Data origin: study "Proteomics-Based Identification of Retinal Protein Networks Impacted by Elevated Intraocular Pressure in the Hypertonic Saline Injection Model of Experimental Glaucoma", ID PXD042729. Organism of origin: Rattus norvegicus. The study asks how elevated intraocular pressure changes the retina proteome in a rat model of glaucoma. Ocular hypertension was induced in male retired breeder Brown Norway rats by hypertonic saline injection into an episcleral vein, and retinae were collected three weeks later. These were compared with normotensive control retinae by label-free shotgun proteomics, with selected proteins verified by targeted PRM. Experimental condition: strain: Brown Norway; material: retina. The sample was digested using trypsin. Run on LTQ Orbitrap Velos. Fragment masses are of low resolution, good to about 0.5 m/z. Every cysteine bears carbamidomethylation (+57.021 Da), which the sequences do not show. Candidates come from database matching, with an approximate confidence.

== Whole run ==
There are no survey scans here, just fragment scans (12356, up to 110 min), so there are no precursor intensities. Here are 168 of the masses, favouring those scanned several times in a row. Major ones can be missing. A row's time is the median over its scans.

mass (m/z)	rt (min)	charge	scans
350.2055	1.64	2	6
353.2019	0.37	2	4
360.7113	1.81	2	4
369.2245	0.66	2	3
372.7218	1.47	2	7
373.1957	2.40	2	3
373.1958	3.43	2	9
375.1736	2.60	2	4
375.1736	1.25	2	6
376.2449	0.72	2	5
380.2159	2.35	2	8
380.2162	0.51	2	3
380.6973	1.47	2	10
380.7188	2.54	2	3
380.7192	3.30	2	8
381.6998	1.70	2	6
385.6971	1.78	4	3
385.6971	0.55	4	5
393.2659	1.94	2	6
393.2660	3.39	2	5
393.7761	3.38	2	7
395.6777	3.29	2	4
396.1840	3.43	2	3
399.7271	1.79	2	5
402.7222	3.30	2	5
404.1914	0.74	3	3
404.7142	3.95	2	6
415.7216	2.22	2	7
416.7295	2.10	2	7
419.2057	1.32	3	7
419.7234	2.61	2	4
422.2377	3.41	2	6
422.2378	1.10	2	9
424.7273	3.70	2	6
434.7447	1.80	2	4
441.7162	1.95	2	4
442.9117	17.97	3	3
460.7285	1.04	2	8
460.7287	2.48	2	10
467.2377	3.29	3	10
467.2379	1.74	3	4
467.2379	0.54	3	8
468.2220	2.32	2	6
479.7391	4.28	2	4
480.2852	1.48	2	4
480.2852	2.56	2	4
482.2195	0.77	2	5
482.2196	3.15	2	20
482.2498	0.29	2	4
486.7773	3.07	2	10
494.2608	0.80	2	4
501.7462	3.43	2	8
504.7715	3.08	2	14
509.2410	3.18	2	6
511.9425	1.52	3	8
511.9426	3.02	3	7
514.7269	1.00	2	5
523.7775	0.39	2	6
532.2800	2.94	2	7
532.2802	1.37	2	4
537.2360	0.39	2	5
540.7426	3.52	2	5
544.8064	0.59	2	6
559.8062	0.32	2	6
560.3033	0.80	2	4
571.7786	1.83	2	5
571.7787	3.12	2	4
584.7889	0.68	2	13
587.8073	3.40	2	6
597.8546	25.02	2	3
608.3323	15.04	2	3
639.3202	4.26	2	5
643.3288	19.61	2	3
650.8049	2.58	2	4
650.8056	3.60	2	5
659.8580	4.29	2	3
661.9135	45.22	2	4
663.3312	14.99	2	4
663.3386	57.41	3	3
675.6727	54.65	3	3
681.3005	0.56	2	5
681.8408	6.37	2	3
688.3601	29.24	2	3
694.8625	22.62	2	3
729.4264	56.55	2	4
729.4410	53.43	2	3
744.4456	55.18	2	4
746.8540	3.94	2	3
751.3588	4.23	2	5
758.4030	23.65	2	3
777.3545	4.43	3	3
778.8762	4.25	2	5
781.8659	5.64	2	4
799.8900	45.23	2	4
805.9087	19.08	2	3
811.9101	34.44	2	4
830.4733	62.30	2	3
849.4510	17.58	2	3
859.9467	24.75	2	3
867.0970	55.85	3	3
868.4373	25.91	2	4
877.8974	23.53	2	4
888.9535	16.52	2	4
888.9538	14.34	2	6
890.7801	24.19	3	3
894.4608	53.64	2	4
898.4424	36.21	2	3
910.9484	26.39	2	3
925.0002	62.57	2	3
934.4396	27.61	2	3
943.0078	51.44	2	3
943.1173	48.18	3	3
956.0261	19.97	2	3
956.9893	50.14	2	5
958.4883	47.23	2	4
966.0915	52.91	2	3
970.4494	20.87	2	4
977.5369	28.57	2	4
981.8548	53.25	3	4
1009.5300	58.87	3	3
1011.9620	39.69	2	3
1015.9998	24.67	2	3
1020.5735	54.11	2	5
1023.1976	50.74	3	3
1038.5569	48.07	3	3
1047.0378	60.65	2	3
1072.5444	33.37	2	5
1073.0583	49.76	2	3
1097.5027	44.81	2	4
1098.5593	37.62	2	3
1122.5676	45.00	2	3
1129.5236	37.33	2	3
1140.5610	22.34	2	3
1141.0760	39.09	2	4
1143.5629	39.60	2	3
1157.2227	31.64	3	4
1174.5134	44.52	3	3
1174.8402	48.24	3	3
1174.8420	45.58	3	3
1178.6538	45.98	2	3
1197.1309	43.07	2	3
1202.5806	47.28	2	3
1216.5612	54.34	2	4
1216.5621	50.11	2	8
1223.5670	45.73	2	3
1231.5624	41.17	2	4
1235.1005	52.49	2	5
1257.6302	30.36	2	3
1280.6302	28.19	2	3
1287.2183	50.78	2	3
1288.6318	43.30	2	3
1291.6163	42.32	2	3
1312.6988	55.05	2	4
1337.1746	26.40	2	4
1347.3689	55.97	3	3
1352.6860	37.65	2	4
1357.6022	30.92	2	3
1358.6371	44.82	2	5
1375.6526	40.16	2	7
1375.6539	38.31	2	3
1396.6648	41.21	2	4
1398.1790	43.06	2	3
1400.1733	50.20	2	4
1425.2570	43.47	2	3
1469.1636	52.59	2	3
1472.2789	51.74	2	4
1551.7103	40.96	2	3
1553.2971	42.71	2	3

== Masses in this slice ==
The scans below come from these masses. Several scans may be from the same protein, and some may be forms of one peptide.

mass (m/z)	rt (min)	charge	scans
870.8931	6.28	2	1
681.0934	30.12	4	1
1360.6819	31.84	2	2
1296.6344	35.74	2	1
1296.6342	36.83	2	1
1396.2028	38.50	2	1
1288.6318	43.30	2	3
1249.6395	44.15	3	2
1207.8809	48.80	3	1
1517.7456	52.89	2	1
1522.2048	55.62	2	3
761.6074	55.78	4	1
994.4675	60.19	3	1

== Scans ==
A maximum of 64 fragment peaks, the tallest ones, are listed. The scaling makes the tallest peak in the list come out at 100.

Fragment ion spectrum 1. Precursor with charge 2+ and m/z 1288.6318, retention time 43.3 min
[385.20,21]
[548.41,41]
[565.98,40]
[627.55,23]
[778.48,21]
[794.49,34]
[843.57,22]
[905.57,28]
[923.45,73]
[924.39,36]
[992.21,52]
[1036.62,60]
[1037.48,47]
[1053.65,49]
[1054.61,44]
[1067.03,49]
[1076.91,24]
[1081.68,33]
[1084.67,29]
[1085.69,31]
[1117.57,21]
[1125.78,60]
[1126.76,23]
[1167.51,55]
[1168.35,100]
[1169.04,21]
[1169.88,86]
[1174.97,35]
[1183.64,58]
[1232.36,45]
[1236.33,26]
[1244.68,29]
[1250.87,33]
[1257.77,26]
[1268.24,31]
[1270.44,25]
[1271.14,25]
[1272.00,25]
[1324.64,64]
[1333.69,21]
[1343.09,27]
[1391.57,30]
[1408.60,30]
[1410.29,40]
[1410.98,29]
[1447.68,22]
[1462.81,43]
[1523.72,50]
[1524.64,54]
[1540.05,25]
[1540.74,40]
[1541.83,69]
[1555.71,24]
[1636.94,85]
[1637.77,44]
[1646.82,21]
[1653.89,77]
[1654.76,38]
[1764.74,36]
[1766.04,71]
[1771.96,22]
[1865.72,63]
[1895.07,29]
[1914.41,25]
Peak identities: 548.41: y5; 923.45: y8; 1036.62: y9; 1167.51: y10; 1408.60: y12; 1523.72: y13; 1636.94: y14; 1764.74: y15; 1125.78: y19^2; 1232.36: y21^2; 1053.65: b9; 1540.74: b13; 1653.89: b14; 905.57: y8-H2O; 794.49: y7 or b7-H2O; 1391.57: y12-NH3 or b12-H2O; 924.39: y8 M+1; 1037.48: y9 M+1; 1524.64: y13 M+1; 1637.77: y14 M+1; 1654.76: b14 M+1
Candidate peptides: {"LNVVEQEKIDQLMIEMDGTENK": "99%"}

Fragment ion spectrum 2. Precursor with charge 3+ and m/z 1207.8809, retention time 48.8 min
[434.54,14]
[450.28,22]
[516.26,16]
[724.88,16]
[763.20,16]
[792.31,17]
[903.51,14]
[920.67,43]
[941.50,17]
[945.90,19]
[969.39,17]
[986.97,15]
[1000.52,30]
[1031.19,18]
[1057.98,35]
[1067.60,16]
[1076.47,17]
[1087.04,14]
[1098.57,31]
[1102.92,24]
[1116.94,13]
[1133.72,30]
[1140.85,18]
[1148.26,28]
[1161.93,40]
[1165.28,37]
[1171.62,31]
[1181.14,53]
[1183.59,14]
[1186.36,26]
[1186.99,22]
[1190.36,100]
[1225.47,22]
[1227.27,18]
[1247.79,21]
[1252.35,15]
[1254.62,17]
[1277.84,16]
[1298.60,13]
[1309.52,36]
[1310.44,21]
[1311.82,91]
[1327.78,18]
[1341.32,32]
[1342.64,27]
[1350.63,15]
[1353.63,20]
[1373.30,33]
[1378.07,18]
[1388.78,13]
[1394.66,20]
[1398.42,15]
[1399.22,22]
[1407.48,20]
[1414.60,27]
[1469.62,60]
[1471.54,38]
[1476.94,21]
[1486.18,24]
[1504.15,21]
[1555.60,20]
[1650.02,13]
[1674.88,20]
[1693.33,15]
Peak identities: 1225.47: y9; 1471.54: y11; 1311.82: y20^2; 1476.94: y23^2; 450.28: b8^2; 1000.52: b9; 1388.78: b12; 1076.47: b18^2; 1327.78: b22^2; 1407.48: b23^2
Candidate peptides: {"ALKELDQTTPQYMENMEQVFEQCQQFEEK": "90%"}

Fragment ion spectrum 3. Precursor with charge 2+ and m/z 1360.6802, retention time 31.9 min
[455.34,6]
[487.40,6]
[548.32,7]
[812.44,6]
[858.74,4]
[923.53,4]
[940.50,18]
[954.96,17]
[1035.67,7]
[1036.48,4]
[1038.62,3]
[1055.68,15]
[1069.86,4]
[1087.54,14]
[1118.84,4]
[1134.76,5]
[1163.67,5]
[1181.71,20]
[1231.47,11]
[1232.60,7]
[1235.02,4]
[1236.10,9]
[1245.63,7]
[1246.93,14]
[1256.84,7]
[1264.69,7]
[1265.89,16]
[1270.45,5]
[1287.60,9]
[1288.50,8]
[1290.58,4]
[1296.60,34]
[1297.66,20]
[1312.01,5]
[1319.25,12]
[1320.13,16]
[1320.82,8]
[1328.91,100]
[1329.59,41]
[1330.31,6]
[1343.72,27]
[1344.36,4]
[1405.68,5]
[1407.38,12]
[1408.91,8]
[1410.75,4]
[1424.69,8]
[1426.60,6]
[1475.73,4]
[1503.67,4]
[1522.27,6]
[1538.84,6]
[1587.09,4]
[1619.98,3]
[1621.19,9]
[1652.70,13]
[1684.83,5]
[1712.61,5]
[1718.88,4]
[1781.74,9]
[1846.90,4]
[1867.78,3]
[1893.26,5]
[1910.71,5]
Relative to scan 1, this peptide measures about 144.10 Da heavier. The peaks in common include scan 1's y5 and y9. Shifted by that mass: that scan's b13 to 1684.83 (b14 here).
Peak identities: 548.32: y5; 1036.48: y9; 1296.60: y11; 1652.70: y14; 455.34: b4; 940.50: b8; 1181.71: b10; 1684.83: b14; 1087.54: b18^2; 923.53: b8-NH3; 1163.67: b10-H2O; 1287.60: b22^2 or y22-H2O^2; 1424.69: y12 or b12; 1297.66: y11 M+1
Candidate peptides: {"KLNVVEQEKIDQLM[+15.9949]IEMDGTENK": "95%", "KLNVVEQEKIDQLMIEM[+15.9949]DGTENK": "5%"}
The site of the modification is ambiguous.

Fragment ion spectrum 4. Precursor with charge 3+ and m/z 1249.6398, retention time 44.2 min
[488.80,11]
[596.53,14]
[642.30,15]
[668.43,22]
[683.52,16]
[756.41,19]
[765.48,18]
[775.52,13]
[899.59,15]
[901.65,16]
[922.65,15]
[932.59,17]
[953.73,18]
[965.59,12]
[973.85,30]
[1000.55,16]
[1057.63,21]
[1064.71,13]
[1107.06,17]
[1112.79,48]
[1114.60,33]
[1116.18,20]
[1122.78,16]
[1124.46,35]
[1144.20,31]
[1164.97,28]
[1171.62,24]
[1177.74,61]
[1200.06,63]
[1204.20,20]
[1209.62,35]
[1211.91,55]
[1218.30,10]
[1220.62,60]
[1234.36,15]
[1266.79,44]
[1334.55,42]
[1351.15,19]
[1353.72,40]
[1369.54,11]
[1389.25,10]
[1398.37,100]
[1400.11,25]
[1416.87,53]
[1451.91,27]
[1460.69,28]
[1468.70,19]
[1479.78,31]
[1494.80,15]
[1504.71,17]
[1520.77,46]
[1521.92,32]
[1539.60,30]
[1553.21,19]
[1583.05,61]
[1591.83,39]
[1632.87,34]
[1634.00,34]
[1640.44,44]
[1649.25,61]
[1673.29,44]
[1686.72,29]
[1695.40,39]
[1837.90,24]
Peak identities: 953.73: y9; 1520.77: y14; 1591.83: y15; 1460.69: y28^2; 1553.21: y29^2; 642.30: b6; 1504.71: b14; 1632.87: b15; 775.52: b22^3; 1494.80: b28^2; 1673.29: b31^2; 1064.71: y10-H2O; 1000.55: y19-H2O^2; 973.85: y18^2 or y28^3; 1521.92: y14 M+1; 1634.00: b15 M+1
Candidate peptides: {"DILQTAWLQGGLAHKPAPEEAPPDEEPPKEVLAEA": "90%"}

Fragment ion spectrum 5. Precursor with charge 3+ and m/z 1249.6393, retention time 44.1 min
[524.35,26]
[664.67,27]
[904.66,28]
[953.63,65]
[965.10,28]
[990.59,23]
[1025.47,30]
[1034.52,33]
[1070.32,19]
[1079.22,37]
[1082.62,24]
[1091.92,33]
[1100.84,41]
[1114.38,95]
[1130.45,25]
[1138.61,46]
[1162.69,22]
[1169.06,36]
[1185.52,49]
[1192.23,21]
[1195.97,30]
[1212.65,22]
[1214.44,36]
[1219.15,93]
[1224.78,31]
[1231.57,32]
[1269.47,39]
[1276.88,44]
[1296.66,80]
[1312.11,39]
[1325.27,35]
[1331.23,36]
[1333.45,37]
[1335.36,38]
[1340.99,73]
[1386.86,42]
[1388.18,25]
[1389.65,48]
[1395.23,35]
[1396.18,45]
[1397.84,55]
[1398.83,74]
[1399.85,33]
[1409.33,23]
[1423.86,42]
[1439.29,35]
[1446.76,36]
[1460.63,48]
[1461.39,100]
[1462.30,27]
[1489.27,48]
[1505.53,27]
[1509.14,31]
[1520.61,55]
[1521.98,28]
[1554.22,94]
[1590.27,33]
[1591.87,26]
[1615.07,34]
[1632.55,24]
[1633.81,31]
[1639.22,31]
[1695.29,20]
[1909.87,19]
The same precursor as scan 4 and at about the same time. The peaks in common include that scan's y9, y14, y15 and y28^2.
Peak identities: 953.63: y9; 1082.62: y10; 1423.86: y13; 1520.61: y14; 1591.87: y15; 1460.63: y28^2; 1639.22: y31^2; 1296.66: b12; 1114.38: b21^2; 1162.69: b22^2; 1333.45: b25^2; 1397.84: b26^2; 965.10: y18-H2O^2
Candidate peptides: {"DILQTAWLQGGLAHKPAPEEAPPDEEPPKEVLAEA": "90%"}

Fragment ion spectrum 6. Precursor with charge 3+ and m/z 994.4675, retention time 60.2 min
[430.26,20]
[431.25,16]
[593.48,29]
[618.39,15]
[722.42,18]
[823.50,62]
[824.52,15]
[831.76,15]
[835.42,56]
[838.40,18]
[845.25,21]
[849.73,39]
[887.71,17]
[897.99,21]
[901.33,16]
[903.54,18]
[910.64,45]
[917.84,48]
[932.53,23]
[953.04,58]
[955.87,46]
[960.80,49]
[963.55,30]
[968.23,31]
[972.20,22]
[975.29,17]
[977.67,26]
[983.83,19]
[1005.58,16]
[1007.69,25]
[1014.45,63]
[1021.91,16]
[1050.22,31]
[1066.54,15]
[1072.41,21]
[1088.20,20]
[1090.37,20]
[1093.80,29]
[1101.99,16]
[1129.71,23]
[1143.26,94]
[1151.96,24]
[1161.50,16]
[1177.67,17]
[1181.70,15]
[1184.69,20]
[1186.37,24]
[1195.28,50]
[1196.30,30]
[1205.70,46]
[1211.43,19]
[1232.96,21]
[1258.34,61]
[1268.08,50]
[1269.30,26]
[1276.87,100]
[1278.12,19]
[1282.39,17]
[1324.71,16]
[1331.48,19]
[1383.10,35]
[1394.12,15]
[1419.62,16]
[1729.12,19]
Peak identities: 430.26: y4; 593.48: y5; 722.42: y6; 823.50: y7; 1007.69: y9; 1050.22: y18^2; 1195.28: b21^2; 1276.87: b22^2; 1383.10: b24^2; 1186.37: b21-H2O^2; 824.52: y7 M+1
Candidate peptides: {"SIGYSDLFCLSKDDLMEALTEYPDAK": "90%"}

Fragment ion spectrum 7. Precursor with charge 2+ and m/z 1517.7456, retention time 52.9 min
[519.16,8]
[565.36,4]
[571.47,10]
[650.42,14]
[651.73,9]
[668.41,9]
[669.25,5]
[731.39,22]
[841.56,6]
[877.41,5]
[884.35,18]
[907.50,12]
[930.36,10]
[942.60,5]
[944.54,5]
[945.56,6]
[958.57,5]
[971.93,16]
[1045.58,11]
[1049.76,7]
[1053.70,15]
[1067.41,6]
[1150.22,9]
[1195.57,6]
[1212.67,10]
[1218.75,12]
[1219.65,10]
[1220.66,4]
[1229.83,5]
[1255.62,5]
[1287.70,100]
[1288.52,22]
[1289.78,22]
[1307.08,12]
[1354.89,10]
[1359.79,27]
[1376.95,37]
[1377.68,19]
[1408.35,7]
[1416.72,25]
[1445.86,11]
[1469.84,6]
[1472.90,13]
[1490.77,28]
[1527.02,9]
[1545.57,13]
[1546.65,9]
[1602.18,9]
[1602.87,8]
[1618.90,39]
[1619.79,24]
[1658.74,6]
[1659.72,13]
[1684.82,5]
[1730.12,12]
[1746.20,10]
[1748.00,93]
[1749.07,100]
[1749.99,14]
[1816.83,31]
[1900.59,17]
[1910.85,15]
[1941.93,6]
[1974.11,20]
Peak identities: 731.39: y7; 1287.70: y13; 1416.72: y14; 1545.57: y15; 1658.74: y16; 1816.83: y18; 841.56: b7; 942.60: b8; 1218.75: b10; 1376.95: b12; 1618.90: b14; 1748.00: b15; 930.36: y9-NH3; 1053.70: b9-H2O; 1359.79: b12-NH3; 1472.90: b13-NH3; 1941.93: b18-NH3; 571.47: a5; 1219.65: b10 M+1; 1288.52: y13 M+1; 1546.65: y15 M+1; 1619.79: b14 M+1; 1749.07: b15 M+1
Candidate peptides: {"FLKPLIETEFSALEEPGGESEPTESLQG": "90%"}

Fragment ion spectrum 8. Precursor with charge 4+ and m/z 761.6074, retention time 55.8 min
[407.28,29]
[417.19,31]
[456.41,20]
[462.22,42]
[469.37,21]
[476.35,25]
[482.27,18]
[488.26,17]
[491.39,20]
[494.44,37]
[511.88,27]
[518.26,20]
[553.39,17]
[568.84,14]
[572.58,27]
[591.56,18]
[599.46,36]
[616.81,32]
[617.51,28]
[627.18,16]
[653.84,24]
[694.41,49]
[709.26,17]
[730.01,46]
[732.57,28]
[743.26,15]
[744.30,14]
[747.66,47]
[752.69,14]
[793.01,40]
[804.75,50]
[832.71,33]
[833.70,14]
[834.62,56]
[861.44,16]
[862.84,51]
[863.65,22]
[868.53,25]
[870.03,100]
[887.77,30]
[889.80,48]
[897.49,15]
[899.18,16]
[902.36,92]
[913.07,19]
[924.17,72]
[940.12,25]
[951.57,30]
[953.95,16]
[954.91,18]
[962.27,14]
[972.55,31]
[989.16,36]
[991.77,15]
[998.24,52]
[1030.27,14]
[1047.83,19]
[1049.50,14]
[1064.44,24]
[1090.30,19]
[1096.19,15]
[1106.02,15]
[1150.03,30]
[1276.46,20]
Peak identities: 653.84: y10^2; 998.24: y16^2; 1047.83: y17^2; 476.35: b4; 1049.50: b9; 568.84: b10^2; 747.66: b13^2; 1106.02: b19^2
Candidate peptides: {"SFIKDYPVVSIEDPFDQDDWDAWQK": "90%"}

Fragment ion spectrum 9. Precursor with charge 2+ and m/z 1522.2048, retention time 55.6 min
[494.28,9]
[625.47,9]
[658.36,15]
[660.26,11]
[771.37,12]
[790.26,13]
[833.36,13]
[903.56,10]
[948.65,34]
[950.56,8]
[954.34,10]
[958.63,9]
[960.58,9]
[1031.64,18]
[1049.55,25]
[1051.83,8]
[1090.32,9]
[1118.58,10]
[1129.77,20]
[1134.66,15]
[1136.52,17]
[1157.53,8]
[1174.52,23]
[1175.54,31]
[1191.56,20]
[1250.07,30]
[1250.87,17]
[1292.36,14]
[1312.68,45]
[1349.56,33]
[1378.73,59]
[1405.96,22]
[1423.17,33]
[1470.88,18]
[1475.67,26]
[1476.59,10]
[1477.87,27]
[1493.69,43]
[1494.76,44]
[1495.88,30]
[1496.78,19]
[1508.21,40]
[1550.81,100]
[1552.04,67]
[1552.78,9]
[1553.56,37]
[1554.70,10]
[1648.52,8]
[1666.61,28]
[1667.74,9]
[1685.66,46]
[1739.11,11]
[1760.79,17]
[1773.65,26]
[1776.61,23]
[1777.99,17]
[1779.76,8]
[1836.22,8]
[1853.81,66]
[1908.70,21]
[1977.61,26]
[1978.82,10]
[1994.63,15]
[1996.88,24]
Peak identities: 948.65: y7; 1191.56: y9; 1550.81: y12; 950.56: b8; 1049.55: b9; 1136.52: b10; 1378.73: b12; 1493.69: b13; 1292.36: b22^2; 1174.52: y9-NH3; 1031.64: b9-H2O; 1118.58: b10-H2O; 1475.67: b13-H2O; 833.36: y6 or b7-H2O; 1476.59: b13-H2O M+1; 1494.76: b13 M+1
Candidate peptides: {"SFIKDYPVVSIEDPFDQDDWDAWQK": "90%"}

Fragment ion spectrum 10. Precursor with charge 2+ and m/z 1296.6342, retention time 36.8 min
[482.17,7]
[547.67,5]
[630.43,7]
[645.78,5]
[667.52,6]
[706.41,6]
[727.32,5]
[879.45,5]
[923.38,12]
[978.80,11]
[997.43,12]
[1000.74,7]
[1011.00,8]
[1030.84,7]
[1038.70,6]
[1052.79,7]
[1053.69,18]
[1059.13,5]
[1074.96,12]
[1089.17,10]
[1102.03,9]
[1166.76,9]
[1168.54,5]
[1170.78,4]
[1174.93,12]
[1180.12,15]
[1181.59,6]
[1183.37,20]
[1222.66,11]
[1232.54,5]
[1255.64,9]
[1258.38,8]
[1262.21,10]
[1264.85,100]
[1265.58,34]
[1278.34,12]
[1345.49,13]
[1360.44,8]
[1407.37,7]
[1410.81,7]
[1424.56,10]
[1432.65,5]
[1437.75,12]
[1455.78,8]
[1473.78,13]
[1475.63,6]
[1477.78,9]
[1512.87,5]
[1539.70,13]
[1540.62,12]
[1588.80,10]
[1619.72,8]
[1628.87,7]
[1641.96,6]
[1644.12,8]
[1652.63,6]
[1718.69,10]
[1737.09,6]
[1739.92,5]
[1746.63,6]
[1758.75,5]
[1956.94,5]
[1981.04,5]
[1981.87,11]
Compared with scan 1, the neutral mass is about 16.00 Da heavier. The peaks in common include that scan's b9. Shifted by that mass: scan 1's y10 to 1183.37, y12 to 1424.56, y13 to 1539.70, y14 to 1652.63.
Peak identities: 1183.37: y10; 1424.56: y12; 1539.70: y13; 1652.63: y14; 1053.69: b9; 1168.54: b10; 1102.03: b19^2; 1166.76: b20^2; 1074.96: y18-H2O^2; 923.38: b8-NH3; 1512.87: a13
Candidate peptides: {"LNVVEQEKIDQLMIEM[+15.9949]DGTENK": "60%", "LNVVEQEKIDQLM[+15.9949]IEMDGTENK": "25%"}
The site of the modification is ambiguous.

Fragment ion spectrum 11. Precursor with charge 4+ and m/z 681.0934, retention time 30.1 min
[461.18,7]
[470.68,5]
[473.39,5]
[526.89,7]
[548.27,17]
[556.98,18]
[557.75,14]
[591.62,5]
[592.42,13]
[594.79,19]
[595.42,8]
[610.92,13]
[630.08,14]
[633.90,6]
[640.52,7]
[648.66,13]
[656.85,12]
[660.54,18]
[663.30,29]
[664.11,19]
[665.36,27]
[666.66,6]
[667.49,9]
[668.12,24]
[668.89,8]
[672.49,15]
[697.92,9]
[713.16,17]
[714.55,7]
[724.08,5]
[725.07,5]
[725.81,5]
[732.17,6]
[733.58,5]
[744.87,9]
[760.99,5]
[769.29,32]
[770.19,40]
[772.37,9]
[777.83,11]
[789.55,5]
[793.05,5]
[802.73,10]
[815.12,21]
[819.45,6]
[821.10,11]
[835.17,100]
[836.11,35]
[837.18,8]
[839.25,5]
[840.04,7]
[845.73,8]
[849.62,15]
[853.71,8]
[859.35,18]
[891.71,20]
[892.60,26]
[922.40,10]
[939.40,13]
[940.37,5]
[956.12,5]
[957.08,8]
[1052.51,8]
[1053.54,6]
Peak identities: 548.27: y5; 663.30: y6; 939.40: y8; 1052.51: y9; 592.42: y10^2; 770.19: y13^2; 769.29: b13^2; 835.17: b14^2; 891.71: b15^2; 665.36: b6-H2O; 648.66: y11^2 or b11^2; 713.16: b12^2 or y12^2; 922.40: y8-NH3 or b8-H2O; 1053.54: y9 M+1
Candidate peptides: {"KLNVVEQEKIDQLMIEM[+15.9949]DGTENK picked at isotope +1": "90%"}

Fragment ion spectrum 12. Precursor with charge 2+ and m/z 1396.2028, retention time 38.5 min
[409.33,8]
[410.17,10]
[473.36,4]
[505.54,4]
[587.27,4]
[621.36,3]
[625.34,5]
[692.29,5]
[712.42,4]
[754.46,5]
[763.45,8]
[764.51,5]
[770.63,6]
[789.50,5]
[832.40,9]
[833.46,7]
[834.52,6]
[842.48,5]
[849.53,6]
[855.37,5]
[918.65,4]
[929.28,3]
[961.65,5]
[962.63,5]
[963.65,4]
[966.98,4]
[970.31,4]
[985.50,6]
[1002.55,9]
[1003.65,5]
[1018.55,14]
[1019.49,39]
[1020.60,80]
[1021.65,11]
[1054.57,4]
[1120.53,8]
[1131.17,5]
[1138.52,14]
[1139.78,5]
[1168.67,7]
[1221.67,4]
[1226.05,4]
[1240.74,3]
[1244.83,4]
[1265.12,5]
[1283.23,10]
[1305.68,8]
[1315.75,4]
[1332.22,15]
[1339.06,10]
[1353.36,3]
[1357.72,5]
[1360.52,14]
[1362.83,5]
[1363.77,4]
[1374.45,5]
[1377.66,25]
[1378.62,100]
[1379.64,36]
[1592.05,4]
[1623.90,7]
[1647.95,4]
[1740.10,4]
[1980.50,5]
Compared with scan 1, the neutral mass is about 215.14 Da heavier. Shifted by that mass: that scan's y5 to 763.45 (y7 here), y8 to 1138.52 (y10 here), y12 to 1623.90 (y14 here).
Peak identities: 763.45: y7; 1138.52: y10; 1623.90: y14; 1168.67: b10; 587.27: y5-H2O; 1120.53: y10-H2O; 409.33: b4-NH3
Candidate peptides: {"LNVVEQEKIDQLMIEMDGTENKSK": "90%"}

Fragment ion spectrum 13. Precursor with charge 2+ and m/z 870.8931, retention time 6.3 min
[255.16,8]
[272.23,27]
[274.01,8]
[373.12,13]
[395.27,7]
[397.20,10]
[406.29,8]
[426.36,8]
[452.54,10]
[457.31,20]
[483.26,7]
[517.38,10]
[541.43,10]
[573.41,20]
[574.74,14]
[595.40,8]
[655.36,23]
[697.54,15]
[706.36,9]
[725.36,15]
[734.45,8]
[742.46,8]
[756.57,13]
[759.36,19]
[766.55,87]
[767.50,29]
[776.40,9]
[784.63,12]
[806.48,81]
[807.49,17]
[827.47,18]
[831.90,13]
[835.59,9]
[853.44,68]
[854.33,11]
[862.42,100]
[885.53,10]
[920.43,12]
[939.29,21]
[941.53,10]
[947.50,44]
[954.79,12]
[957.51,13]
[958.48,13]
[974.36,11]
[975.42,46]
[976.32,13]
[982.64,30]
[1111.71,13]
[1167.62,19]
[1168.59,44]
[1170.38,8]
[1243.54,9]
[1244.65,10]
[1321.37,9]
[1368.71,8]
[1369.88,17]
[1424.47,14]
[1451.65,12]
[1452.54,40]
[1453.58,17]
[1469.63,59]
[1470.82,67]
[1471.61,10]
Peak identities: 272.23: y2; 766.55: y7; 982.64: y9; 1168.59: y11; 1368.71: y13; 806.48: y15^2; 373.12: b3; 573.41: b5; 759.36: b7; 975.42: b9; 1243.54: b12; 1469.63: b14; 255.16: y2-NH3; 595.40: y5-NH3; 426.36: b4-H2O; 742.46: b7-NH3; 957.51: b9-H2O; 958.48: b9-NH3; 1451.65: b14-H2O; 947.50: a9; 767.50: y7 M+1; 976.32: b9 M+1; 1470.82: b14 M+1
Candidate peptides: {"ESRAEGESEGPNPEPR": "99%"}

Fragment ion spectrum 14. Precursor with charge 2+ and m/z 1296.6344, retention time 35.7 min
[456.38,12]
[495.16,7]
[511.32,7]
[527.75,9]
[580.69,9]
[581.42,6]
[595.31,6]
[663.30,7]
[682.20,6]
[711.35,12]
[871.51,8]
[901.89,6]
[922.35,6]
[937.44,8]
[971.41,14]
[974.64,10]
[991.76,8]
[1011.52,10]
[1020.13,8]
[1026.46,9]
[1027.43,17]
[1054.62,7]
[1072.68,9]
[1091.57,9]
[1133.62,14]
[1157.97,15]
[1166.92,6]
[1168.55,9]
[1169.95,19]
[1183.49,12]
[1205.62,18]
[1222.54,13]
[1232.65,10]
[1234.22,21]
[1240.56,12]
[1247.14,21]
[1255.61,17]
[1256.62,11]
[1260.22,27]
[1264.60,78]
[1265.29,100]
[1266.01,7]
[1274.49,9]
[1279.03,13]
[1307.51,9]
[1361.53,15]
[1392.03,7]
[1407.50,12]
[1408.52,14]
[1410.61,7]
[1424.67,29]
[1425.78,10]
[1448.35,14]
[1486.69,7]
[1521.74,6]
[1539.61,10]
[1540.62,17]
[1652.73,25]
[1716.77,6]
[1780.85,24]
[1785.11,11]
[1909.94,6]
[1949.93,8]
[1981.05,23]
Relative to scan 1, this peptide measures about 16.01 Da heavier. Moved by the same mass: that scan's y10 to 1183.49, y12 to 1424.67, y13 to 1539.61, y14 to 1652.73, y15 to 1780.85.
Peak identities: 663.30: y6; 1183.49: y10; 1424.67: y12; 1539.61: y13; 1652.73: y14; 1780.85: y15; 1909.94: y16; 1133.62: y19^2; 1240.56: y21^2; 1168.55: b10; 1521.74: y13-H2O; 1425.78: y12 M+1
Candidate peptides: {"LNVVEQEKIDQLMIEM[+15.9949]DGTENK": "75%", "LNVVEQEKIDQLM[+15.9949]IEMDGTENK": "25%"}
The site of the modification is ambiguous.

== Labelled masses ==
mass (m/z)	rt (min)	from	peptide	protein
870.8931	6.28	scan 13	ESRAEGESEGPNPEPR	Srsf4
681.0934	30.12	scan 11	KLNVVEQEKIDQLMIEM[+15.9949]DGTENK picked at isotope +1	Eno1
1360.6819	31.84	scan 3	KLNVVEQEKIDQLM[+15.9949]IEMDGTENK (site uncertain)	Eno1
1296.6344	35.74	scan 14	LNVVEQEKIDQLMIEM[+15.9949]DGTENK (site uncertain)	Eno1
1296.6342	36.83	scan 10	LNVVEQEKIDQLMIEM[+15.9949]DGTENK (site uncertain)	Eno1
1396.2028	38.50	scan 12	LNVVEQEKIDQLMIEMDGTENKSK	Eno1
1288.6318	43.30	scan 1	LNVVEQEKIDQLMIEMDGTENK	Eno1
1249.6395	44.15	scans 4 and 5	DILQTAWLQGGLAHKPAPEEAPPDEEPPKEVLAEA	Rom1
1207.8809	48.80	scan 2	ALKELDQTTPQYMENMEQVFEQCQQFEEK	Pacsin2
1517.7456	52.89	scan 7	FLKPLIETEFSALEEPGGESEPTESLQG	Cnga1
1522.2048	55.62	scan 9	SFIKDYPVVSIEDPFDQDDWDAWQK	Eno1
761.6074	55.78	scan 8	SFIKDYPVVSIEDPFDQDDWDAWQK	Eno1
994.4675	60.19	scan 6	SIGYSDLFCLSKDDLMEALTEYPDAK	Cnga1

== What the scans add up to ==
- Scans 1, 3, 8, 9, 10, 11, 12 and 14: 4 peptides of Alpha-enolase (Eno1, P04764). These scans cover residues 81-105 and 282-306 of its 434 residues.
- Scans 6 and 7: 2 peptides of Cyclic nucleotide-gated channel alpha-1 (Cnga1, Q62927). These scans cover residues 558-583 and 656-683 of its 683 residues.